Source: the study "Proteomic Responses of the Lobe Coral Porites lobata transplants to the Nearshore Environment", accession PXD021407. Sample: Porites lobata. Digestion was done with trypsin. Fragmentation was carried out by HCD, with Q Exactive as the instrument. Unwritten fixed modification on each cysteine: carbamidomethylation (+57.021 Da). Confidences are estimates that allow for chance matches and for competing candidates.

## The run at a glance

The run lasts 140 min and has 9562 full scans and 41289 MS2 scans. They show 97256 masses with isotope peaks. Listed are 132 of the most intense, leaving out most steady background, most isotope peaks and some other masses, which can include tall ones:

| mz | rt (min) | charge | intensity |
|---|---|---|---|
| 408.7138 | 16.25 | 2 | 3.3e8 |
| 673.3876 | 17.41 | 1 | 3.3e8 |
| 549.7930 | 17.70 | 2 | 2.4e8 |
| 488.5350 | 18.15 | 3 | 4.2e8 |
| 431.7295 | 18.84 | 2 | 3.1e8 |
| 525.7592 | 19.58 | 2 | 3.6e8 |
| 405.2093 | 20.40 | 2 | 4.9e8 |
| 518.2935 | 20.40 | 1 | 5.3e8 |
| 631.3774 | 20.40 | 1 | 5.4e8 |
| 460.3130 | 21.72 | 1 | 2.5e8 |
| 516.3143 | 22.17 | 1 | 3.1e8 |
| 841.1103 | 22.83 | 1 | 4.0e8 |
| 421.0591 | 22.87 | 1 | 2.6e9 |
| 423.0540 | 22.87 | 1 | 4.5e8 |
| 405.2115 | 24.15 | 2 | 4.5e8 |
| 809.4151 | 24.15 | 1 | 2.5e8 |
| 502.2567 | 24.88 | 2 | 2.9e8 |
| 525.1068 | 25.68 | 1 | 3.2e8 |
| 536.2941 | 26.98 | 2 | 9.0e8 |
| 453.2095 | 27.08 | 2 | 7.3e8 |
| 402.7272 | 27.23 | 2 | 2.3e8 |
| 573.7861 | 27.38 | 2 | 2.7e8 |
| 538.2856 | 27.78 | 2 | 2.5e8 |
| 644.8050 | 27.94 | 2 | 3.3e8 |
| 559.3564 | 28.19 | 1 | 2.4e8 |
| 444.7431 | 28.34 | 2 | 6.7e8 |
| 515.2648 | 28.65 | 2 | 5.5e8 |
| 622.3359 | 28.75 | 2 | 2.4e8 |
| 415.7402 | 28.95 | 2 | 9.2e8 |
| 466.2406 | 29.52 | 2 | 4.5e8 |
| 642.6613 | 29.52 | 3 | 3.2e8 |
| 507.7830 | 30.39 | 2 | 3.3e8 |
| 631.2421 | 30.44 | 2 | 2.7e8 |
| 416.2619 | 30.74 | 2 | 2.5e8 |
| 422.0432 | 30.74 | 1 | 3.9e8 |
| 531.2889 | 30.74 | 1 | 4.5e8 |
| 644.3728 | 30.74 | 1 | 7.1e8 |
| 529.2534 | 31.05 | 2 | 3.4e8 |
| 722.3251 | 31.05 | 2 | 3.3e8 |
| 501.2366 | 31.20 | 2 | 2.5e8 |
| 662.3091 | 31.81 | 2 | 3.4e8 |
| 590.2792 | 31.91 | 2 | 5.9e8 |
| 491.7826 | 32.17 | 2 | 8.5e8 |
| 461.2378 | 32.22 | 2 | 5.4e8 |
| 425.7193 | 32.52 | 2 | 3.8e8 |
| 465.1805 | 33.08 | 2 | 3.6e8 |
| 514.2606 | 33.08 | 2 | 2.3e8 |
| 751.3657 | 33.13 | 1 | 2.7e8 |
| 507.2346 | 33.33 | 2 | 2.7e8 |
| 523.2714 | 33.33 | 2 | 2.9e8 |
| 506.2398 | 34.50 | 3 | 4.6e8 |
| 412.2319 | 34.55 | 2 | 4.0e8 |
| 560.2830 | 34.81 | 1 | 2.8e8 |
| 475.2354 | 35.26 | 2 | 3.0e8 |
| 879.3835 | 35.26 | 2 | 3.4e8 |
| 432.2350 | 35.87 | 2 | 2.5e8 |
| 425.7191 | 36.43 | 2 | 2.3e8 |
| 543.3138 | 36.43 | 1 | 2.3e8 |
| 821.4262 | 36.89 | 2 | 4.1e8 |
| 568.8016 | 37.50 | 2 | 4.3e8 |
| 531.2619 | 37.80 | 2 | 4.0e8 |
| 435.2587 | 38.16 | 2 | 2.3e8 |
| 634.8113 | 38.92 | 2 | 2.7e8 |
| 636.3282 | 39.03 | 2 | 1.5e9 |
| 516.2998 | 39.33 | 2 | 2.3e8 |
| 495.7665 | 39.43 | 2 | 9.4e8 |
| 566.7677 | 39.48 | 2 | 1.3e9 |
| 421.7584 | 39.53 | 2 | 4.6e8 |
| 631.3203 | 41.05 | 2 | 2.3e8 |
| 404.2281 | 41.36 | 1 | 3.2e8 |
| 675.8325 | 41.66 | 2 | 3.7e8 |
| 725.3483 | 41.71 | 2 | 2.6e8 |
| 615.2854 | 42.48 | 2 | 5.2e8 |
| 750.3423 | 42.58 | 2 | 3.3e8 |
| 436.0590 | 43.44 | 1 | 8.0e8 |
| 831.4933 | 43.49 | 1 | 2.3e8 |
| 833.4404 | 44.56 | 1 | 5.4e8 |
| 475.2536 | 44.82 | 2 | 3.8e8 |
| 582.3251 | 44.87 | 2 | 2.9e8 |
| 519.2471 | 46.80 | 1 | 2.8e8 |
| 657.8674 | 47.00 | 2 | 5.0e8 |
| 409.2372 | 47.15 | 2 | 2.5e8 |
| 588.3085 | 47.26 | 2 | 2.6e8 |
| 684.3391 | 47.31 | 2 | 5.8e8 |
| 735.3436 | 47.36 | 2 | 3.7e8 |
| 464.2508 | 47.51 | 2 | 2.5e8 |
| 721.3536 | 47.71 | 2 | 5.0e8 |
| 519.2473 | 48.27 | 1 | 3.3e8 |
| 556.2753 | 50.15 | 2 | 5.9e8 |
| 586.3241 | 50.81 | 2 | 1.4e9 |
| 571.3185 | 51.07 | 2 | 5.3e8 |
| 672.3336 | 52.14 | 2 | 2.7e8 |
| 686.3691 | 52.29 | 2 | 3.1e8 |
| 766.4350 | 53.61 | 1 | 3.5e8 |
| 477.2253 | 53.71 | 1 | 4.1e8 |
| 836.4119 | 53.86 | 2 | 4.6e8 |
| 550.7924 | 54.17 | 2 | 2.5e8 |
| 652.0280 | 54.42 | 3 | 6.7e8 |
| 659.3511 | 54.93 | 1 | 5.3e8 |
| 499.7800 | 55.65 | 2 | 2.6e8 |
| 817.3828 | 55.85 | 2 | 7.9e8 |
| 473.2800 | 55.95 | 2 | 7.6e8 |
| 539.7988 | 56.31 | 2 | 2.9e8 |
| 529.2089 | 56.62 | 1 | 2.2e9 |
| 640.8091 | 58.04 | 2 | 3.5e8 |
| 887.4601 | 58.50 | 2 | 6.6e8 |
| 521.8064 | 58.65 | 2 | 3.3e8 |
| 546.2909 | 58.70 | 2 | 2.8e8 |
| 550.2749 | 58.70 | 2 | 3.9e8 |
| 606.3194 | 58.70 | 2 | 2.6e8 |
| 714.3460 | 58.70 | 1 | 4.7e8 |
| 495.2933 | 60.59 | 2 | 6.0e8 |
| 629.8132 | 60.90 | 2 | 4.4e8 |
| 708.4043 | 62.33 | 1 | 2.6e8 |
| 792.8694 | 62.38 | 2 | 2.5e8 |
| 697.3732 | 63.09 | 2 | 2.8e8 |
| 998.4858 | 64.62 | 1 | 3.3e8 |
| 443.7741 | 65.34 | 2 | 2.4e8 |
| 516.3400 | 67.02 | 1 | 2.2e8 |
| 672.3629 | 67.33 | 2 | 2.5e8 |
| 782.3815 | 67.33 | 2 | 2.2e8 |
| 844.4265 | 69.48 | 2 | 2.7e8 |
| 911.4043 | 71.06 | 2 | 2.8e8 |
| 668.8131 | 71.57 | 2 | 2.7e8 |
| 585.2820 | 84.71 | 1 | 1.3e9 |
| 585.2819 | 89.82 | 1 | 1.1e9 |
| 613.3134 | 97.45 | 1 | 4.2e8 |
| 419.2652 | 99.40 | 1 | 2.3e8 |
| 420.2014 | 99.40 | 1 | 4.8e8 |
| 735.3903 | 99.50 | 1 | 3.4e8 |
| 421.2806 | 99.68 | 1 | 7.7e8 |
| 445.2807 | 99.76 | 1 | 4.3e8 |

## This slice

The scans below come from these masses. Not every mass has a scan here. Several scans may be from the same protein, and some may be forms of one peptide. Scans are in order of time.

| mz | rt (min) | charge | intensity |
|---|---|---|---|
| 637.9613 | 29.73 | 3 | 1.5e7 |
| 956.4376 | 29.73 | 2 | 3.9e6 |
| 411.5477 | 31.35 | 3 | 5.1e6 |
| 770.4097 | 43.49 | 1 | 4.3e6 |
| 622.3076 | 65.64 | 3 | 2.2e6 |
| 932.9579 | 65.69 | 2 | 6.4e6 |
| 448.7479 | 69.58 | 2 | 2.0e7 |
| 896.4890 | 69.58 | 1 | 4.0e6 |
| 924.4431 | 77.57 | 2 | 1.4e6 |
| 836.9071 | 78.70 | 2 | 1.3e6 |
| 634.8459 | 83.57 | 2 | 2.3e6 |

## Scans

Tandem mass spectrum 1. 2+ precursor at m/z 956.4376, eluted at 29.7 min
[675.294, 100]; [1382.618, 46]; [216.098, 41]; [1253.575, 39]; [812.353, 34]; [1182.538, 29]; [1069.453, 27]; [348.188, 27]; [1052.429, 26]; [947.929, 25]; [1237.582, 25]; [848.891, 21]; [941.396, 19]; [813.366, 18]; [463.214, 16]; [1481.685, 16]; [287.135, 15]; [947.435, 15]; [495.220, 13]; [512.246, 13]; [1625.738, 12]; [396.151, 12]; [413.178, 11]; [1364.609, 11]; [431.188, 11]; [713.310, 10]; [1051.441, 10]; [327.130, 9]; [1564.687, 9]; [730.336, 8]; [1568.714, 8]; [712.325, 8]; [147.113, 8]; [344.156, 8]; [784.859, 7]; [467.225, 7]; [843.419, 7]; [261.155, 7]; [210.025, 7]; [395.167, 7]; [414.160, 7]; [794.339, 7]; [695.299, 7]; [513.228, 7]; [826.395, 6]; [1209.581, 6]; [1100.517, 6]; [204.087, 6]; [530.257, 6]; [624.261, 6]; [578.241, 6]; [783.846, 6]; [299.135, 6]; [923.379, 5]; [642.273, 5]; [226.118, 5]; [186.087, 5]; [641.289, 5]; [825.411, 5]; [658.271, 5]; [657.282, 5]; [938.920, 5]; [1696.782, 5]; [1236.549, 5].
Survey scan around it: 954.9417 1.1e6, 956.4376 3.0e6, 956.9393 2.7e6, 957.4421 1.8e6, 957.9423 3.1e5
Peak identities:
  147.113 y1
  186.087 internal NA
  216.098 b2
  261.155 y2
  287.135 b3
  327.130 b4-NH3
  344.156 b4
  348.188 y3
  395.167 internal QEH
  413.178 b5-H2O
  414.160 b5-NH3
  431.188 b5
  463.214 y4
  512.246 b6-H2O
  513.228 b6-NH3
  530.257 b6
  578.241 y5
  641.289 b7-H2O
  642.273 b7-NH3
  657.282 y6-H2O
  658.271 y6-NH3
  675.294 y6
  712.325 b8-H2O
  713.310 b8-NH3
  730.336 b8
  784.859 y14 2+
  794.339 y7-H2O
  812.353 y7
  813.366 y15 2+
  825.411 b9-H2O
  826.395 b9-NH3
  843.419 b9
  848.891 y16 2+
  923.379 y8-H2O
  941.396 y8
  947.435 p-H2O 2+
  947.929 p-NH3 2+
  1051.441 y9-H2O
  1052.429 y9-NH3
  1069.453 y9
  1100.517 b11
  1182.538 y10
  1209.581 a12
  1236.549 y11-NH3
  1237.582 b12
  1253.575 y11
  1364.609 y12-H2O
  1382.618 y12
  1481.685 y13
  1564.687 b15
  1568.714 y14
  1625.738 y15
  1696.782 y16
Assignment: TNAGSVEAIQEHPDDSNK, 0.99

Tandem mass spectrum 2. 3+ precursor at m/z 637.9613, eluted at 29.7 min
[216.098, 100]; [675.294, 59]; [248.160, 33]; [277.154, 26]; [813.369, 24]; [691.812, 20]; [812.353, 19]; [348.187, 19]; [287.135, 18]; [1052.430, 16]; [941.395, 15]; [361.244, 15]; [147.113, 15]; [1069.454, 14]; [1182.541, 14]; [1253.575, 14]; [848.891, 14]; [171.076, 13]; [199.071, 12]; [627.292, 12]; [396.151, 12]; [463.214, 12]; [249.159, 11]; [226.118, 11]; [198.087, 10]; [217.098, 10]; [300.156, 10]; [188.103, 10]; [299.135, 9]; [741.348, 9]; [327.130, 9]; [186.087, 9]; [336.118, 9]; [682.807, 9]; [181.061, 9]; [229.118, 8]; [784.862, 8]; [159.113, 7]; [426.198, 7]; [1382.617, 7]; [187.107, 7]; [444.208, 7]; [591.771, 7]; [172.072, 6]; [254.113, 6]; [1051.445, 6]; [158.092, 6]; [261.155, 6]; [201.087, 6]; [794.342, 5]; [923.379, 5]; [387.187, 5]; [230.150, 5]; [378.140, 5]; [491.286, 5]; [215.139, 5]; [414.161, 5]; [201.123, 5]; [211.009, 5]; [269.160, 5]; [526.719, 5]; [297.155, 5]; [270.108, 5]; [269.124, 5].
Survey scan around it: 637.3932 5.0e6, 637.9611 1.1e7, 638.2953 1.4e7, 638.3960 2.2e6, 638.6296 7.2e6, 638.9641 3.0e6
The same neutral mass as scan 1, in a different charge state and at about the same time. Shared peaks include that scan's y8, y9, y10, y11, y12, y14 2+, y15 2+ and y16 2+.
Peak identities:
  147.113 y1
  158.092 internal NA-CO
  159.113 internal SV-CO
  186.087 internal NA
  187.107 internal SV
  188.103 a2
  198.087 b2-H2O
  199.071 b2-NH3
  201.087 internal EA
  201.123 internal VE-CO
  216.098 b2
  229.118 internal VE
  261.155 y2
  269.124 b3-H2O
  270.108 b3-NH3
  287.135 b3
  300.156 internal VEA
  327.130 b4-NH3
  348.187 y3
  387.187 internal SVEA
  414.161 b5-NH3
  463.214 y4
  526.719 y9-NH3 2+
  591.771 y10 2+
  627.292 y11 2+
  675.294 y6
  682.807 y12-H2O 2+
  691.812 y12 2+
  741.348 y13 2+
  784.862 y14 2+
  794.342 y7-H2O
  812.353 y7
  813.369 y15 2+
  848.891 y16 2+
  923.379 y8-H2O
  941.395 y8
  1051.445 y9-H2O
  1052.430 y9-NH3
  1069.454 y9
  1182.541 y10
  1253.575 y11
  1382.617 y12
Assignment: TNAGSVEAIQEHPDDSNK, 0.99

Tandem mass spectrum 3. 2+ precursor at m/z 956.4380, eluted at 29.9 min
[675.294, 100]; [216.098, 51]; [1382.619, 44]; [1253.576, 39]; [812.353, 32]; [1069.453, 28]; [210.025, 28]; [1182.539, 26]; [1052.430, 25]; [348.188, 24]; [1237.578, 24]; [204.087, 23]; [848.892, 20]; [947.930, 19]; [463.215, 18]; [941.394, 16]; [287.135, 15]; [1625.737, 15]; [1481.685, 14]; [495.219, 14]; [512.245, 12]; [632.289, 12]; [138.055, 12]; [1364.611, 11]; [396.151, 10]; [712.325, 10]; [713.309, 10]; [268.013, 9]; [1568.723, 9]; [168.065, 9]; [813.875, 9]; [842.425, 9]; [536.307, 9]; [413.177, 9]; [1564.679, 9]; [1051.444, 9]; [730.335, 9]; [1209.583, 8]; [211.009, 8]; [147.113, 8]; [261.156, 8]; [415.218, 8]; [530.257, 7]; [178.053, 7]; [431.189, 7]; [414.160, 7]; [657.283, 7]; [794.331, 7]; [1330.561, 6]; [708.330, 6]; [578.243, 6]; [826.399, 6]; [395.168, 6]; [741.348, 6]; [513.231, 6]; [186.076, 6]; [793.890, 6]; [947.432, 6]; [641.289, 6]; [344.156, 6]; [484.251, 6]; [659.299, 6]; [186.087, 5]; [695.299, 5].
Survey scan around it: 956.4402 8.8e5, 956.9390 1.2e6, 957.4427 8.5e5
The same neutral mass as scan 2, in a different charge state and at about the same time. Shared peaks include scan 2's y7, y8, y9, y10, y11, y12, y13 2+ and y16 2+.
Peak identities:
  147.113 y1
  186.087 internal NA
  216.098 b2
  261.156 y2
  287.135 b3
  344.156 b4
  348.188 y3
  395.168 internal QEH
  413.177 b5-H2O
  414.160 b5-NH3
  431.189 b5
  463.215 y4
  512.245 b6-H2O
  513.231 b6-NH3
  530.257 b6
  578.243 y5
  641.289 b7-H2O
  657.283 y6-H2O
  659.299 b7
  675.294 y6
  712.325 b8-H2O
  713.309 b8-NH3
  730.335 b8
  741.348 y13 2+
  812.353 y7
  826.399 b9-NH3
  848.892 y16 2+
  941.394 y8
  947.432 p-H2O 2+
  947.930 p-NH3 2+
  1051.444 y9-H2O
  1052.430 y9-NH3
  1069.453 y9
  1182.539 y10
  1209.583 a12
  1237.578 b12
  1253.576 y11
  1364.611 y12-H2O
  1382.619 y12
  1481.685 y13
  1564.679 b15
  1568.723 y14
  1625.737 y15
Assignment: TNAGSVEAIQEHPDDSNK, 0.99

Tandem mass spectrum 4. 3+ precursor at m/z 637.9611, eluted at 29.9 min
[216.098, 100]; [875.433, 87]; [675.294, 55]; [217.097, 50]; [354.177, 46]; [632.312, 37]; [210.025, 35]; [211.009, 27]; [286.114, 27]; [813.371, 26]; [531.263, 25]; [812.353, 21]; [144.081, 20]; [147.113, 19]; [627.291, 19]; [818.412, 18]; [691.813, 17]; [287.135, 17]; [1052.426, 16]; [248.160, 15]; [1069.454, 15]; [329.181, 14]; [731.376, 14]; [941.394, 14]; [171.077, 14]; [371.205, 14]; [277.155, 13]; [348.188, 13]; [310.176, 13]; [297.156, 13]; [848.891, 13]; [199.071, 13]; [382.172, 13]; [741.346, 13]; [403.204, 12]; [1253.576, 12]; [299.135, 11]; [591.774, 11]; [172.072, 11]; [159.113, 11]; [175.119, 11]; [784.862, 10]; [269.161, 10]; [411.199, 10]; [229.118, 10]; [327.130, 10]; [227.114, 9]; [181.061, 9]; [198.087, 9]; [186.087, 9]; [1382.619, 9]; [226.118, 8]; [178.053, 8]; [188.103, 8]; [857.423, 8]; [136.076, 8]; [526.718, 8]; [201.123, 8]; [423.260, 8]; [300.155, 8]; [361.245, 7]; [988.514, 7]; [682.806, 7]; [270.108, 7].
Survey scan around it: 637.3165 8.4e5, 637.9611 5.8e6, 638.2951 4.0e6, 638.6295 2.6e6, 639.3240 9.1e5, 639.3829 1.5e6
The same neutral mass as scan 3, at another charge and at about the same time. Shared peaks include that scan's y6, y7, y8, y9, y11, y12, y13 2+ and y16 2+.
Peak identities:
  147.113 y1
  186.087 internal NA
  188.103 a2
  198.087 b2-H2O
  199.071 b2-NH3
  201.123 internal VE-CO
  216.098 b2
  229.118 internal VE
  270.108 b3-NH3
  287.135 b3
  300.155 internal VEA
  327.130 b4-NH3
  348.188 y3
  526.718 y9-NH3 2+
  591.774 y10 2+
  627.291 y11 2+
  675.294 y6
  682.806 y12-H2O 2+
  691.813 y12 2+
  741.346 y13 2+
  784.862 y14 2+
  812.353 y7
  813.371 y15 2+
  848.891 y16 2+
  941.394 y8
  1052.426 y9-NH3
  1069.454 y9
  1253.576 y11
  1382.619 y12
Assignment: TNAGSVEAIQEHPDDSNK, 0.99

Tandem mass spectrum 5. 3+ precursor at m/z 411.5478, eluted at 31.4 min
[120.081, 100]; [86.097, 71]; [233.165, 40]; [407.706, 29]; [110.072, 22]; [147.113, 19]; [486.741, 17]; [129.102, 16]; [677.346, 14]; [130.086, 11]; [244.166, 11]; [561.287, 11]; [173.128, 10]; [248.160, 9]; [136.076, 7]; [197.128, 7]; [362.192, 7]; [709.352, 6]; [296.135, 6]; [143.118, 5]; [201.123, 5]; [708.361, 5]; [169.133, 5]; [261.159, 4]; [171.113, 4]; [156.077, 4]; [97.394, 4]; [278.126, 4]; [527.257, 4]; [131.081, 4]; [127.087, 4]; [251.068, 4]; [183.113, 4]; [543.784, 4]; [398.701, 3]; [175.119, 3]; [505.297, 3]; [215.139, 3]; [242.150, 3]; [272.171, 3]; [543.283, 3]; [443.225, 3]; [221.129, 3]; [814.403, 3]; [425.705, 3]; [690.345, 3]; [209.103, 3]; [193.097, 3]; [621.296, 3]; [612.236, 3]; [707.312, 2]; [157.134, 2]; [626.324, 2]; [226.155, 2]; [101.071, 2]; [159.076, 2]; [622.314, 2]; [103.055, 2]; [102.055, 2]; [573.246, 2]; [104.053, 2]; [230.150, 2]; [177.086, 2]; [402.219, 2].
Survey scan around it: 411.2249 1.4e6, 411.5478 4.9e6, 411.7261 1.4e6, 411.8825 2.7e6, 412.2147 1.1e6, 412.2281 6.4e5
Peak identities:
  86.097 imm(L/I)
  110.072 imm(H)
  120.081 imm(F)
  129.102 y1-H2O
  130.086 y1-NH3
  131.081 internal SA-CO
  147.113 y1
  159.076 internal SA
  173.128 internal IS-CO
  183.113 internal IS-H2O
  197.128 internal LT-H2O
  201.123 internal IS
  209.103 internal AH
  215.139 internal LT
  230.150 y2-H2O
  233.165 a2
  248.160 y2
  261.159 b2
  278.126 internal SAH-H2O
  296.135 internal SAH
  398.701 y8-H2O 2+
  407.706 y8 2+
  443.225 y9 2+
  486.741 y10 2+
  505.297 y5
  543.283 y11 2+
  543.784 y11 2+ isotope
  677.346 y7
  814.403 y8
Assignment: FISAHGDGSLTK, 0.99

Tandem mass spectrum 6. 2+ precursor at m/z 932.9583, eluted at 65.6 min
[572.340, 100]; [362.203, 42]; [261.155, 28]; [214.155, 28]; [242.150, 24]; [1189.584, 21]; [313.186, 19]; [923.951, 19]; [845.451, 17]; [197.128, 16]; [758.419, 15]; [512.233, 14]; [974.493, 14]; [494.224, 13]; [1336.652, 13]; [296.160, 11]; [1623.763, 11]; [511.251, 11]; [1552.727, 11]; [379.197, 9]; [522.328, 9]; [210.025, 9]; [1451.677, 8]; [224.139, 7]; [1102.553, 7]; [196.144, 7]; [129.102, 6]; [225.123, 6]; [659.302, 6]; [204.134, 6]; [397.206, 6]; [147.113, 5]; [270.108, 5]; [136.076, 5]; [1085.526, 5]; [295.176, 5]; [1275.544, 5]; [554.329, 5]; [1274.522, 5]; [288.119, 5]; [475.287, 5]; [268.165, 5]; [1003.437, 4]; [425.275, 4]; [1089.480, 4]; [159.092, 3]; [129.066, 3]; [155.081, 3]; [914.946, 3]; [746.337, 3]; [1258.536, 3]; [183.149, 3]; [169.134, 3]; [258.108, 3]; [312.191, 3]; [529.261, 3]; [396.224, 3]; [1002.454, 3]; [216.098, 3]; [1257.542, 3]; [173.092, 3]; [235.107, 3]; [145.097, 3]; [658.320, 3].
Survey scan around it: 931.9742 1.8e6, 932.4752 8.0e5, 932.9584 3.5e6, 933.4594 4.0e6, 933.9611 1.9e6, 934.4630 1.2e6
Peak identities:
  129.102 y1-H2O
  145.097 internal AT-CO
  147.113 y1
  155.081 internal AT-H2O
  159.092 imm(W)
  173.092 internal AT
  204.134 y2
  214.155 a2
  216.098 internal SQ
  224.139 b2-H2O
  225.123 b2-NH3
  235.107 internal FS
  242.150 b2
  258.108 internal QE
  261.155 y3
  270.108 internal ATD-H2O
  288.119 internal ATD
  295.176 b3-H2O
  296.160 b3-NH3
  312.191 internal PIT
  313.186 b3
  362.203 y4
  396.224 b4-H2O
  397.206 b4-NH3
  475.287 y5
  511.251 b5-H2O
  512.233 b5-NH3
  529.261 b5
  554.329 y6-H2O
  572.340 y6
  658.320 b6-H2O
  659.302 b6-NH3
  746.337 b7-NH3
  758.419 y7
  845.451 y8
  923.951 p-H2O 2+
  974.493 y9
  1002.454 b9-H2O
  1003.437 b9-NH3
  1085.526 y10-NH3
  1089.480 b10-H2O
  1102.553 y10
  1189.584 y11
  1336.652 y12
  1451.677 y13
  1552.727 y14
  1623.763 y15
Assignment: QLATDFSQESWPITGGK, 0.99

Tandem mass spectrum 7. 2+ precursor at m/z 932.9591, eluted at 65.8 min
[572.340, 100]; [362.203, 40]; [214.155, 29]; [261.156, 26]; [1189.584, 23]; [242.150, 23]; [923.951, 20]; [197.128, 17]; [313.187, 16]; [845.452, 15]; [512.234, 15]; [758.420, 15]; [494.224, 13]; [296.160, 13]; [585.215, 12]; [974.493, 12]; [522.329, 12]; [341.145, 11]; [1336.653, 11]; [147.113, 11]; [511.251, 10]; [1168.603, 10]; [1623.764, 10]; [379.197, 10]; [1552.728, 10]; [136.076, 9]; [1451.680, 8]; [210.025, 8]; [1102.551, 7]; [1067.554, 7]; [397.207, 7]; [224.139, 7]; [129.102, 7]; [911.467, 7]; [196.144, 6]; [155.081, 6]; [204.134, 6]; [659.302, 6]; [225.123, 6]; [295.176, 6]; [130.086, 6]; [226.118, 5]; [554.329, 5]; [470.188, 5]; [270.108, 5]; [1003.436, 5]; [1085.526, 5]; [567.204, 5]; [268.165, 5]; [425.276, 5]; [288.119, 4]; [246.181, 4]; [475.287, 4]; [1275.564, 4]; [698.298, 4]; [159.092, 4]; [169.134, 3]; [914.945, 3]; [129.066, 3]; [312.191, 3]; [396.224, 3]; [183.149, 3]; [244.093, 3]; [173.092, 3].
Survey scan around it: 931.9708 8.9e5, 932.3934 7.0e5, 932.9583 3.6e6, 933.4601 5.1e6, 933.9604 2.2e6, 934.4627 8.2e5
Same precursor as scan 6 and at about the same time. Shared peaks include that scan's y8, y9, y10, y11, y12, y13, y14 and y15.
Peak identities:
  129.102 y1-H2O
  130.086 y1-NH3
  147.113 y1
  155.081 internal AT-H2O
  159.092 imm(W)
  173.092 internal AT
  204.134 y2
  214.155 a2
  224.139 b2-H2O
  225.123 b2-NH3
  242.150 b2
  261.156 y3
  270.108 internal ATD-H2O
  288.119 internal ATD
  295.176 b3-H2O
  296.160 b3-NH3
  312.191 internal PIT
  313.187 b3
  362.203 y4
  396.224 b4-H2O
  397.207 b4-NH3
  475.287 y5
  511.251 b5-H2O
  512.234 b5-NH3
  554.329 y6-H2O
  572.340 y6
  659.302 b6-NH3
  758.420 y7
  845.452 y8
  923.951 p-H2O 2+
  974.493 y9
  1003.436 b9-NH3
  1085.526 y10-NH3
  1102.551 y10
  1189.584 y11
  1275.564 b11-H2O
  1336.653 y12
  1451.680 y13
  1552.728 y14
  1623.764 y15
Assignment: QLATDFSQESWPITGGK, 0.99

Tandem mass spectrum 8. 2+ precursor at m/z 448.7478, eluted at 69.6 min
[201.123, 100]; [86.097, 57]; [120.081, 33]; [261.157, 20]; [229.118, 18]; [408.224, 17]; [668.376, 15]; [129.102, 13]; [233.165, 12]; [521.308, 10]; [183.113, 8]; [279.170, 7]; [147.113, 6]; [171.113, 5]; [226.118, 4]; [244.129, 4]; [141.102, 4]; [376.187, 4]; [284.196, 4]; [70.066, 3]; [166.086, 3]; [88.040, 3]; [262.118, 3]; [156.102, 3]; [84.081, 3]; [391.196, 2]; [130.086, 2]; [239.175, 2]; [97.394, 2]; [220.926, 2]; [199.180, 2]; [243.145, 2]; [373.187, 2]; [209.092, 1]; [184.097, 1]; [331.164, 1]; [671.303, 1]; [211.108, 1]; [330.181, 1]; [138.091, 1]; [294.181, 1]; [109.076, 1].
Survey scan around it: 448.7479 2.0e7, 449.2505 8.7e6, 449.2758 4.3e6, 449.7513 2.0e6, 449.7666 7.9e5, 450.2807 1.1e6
Peak identities:
  84.081 imm(K-NH3)
  86.097 imm(L/I)
  88.040 a1
  120.081 imm(F)
  129.102 y1-H2O
  130.086 y1-NH3
  147.113 y1
  201.123 a2
  211.108 b2-H2O
  229.118 b2
  243.145 y2-H2O
  244.129 y2-NH3
  261.157 y2
  262.118 internal FN
  376.187 b3
  391.196 y3-NH3
  408.224 y3
  521.308 y4
  668.376 y5
Assignment: DLFLFNK, 0.95

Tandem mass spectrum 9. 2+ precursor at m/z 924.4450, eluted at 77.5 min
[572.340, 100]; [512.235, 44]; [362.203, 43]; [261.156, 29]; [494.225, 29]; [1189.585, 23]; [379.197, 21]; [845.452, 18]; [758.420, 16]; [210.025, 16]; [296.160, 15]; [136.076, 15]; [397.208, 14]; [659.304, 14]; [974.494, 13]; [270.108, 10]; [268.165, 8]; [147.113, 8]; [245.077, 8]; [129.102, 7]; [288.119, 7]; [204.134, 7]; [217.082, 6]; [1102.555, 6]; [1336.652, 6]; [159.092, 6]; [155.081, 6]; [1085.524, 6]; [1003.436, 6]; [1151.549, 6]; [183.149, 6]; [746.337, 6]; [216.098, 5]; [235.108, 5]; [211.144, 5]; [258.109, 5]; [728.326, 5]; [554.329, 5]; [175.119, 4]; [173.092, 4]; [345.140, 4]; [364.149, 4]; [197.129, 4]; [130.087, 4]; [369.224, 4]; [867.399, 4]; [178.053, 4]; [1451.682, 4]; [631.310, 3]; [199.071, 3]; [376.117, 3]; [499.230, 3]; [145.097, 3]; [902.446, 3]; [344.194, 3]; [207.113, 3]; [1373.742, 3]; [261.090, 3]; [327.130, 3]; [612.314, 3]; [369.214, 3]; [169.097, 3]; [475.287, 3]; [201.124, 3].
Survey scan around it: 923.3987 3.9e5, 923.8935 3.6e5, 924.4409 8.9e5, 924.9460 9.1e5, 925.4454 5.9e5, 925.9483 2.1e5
Compared with scan 6, this peptide measures about 17.03 Da lighter. Shared peaks include scan 6's y6, y7, y8, y9, y10, y11, y12 and y13. Shifted by that mass: scan 6's b3 to 296.160, b5 to 512.235.
Peak identities:
  129.102 y1-H2O
  130.087 y1-NH3
  145.097 internal AT-CO
  147.113 y1
  155.081 internal AT-H2O
  159.092 imm(W)
  173.092 internal AT
  183.149 internal PI-CO
  197.129 a2
  199.071 internal TD-H2O
  204.134 y2
  207.113 b2-H2O
  211.144 internal PI
  216.098 internal SQ
  217.082 internal TD
  235.108 internal FS
  258.109 internal QE
  261.156 y3
  268.165 a3
  270.108 internal ATD-H2O
  288.119 internal ATD
  296.160 b3
  327.130 internal SQE-H2O
  344.194 y4-H2O
  345.140 internal SQE
  362.203 y4
  364.149 internal TDF
  369.214 a4
  379.197 b4-H2O
  397.208 b4
  475.287 y5
  494.225 b5-H2O
  512.235 b5
  554.329 y6-H2O
  572.340 y6
  631.310 a6
  659.304 b6
  728.326 b7-H2O
  746.337 b7
  758.420 y7
  845.452 y8
  974.494 y9
  1003.436 b9
  1085.524 y10-NH3
  1102.555 y10
  1189.585 y11
  1336.652 y12
  1451.682 y13
Assignment: [-17.0265]-QLATDFSQESWPITGGK, 0.99

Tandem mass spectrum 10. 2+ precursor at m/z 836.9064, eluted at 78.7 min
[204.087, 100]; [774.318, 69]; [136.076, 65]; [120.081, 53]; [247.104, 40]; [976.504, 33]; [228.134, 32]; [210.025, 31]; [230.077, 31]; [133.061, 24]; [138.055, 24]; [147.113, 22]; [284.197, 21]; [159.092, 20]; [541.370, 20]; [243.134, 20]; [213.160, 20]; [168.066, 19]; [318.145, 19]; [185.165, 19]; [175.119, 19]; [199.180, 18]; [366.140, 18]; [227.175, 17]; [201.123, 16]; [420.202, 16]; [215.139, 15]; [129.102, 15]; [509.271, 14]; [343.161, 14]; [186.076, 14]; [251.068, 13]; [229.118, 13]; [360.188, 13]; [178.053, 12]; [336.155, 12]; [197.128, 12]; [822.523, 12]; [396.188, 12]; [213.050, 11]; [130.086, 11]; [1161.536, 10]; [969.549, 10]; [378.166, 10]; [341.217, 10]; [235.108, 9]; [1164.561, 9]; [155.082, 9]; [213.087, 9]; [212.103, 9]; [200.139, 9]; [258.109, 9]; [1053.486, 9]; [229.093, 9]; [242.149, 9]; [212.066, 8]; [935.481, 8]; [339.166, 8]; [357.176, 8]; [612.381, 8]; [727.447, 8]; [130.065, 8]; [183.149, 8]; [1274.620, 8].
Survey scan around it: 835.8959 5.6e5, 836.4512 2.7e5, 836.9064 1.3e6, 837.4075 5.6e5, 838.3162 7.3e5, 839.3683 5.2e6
Peak identities: none
Assignment: no confident match

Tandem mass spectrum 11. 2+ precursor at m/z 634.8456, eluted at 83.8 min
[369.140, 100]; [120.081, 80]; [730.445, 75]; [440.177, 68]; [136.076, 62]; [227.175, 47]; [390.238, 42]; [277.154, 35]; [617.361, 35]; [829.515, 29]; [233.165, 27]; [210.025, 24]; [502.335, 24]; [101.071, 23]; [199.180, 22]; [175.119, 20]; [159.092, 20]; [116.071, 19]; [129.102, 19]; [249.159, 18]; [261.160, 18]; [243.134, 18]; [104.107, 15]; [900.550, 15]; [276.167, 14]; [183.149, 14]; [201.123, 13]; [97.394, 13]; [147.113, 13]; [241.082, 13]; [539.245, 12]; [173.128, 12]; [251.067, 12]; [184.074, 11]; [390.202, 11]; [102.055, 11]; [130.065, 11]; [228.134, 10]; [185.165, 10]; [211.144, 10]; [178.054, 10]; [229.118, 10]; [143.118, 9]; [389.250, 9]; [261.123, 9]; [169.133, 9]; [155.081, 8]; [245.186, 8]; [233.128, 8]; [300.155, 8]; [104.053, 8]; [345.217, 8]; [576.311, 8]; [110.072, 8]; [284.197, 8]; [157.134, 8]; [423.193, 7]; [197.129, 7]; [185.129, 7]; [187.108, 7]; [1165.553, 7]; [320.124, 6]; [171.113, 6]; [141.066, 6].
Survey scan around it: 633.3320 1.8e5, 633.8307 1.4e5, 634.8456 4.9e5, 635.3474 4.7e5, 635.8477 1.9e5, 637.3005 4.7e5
Peak identities: none
Assignment: unassigned

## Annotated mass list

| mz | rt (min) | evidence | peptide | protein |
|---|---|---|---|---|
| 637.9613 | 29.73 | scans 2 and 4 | TNAGSVEAIQEHPDDSNK | Lethal giant larvae (A0ABN8NB81) |
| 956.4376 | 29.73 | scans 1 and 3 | TNAGSVEAIQEHPDDSNK | Lethal giant larvae (A0ABN8NB81) |
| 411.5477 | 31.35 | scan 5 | FISAHGDGSLTK | Lethal giant larvae (A0ABN8NB81) |
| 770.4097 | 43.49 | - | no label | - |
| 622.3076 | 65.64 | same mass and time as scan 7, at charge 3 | QLATDFSQESWPITGGK | Lethal giant larvae (A0ABN8NB81) |
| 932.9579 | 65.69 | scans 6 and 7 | QLATDFSQESWPITGGK | Lethal giant larvae (A0ABN8NB81) |
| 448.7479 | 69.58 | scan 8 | DLFLFNK | Lethal giant larvae (A0ABN8NB81) |
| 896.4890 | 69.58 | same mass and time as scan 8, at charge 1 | DLFLFNK | Lethal giant larvae (A0ABN8NB81) |
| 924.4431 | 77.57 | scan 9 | [-17.0265]-QLATDFSQESWPITGGK | Lethal giant larvae (A0ABN8NB81) |
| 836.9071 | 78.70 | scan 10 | no label | - |
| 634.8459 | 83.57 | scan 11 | no label | - |

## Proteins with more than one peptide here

- Scans 1, 2, 3, 4, 5, 6, 7, 8 and 9: 4 peptides of Lethal giant larvae (PLOB_00004736, A0ABN8NB81). These scans cover residues 23-29, 184-201, 248-259 and 412-428 of its 1138 residues.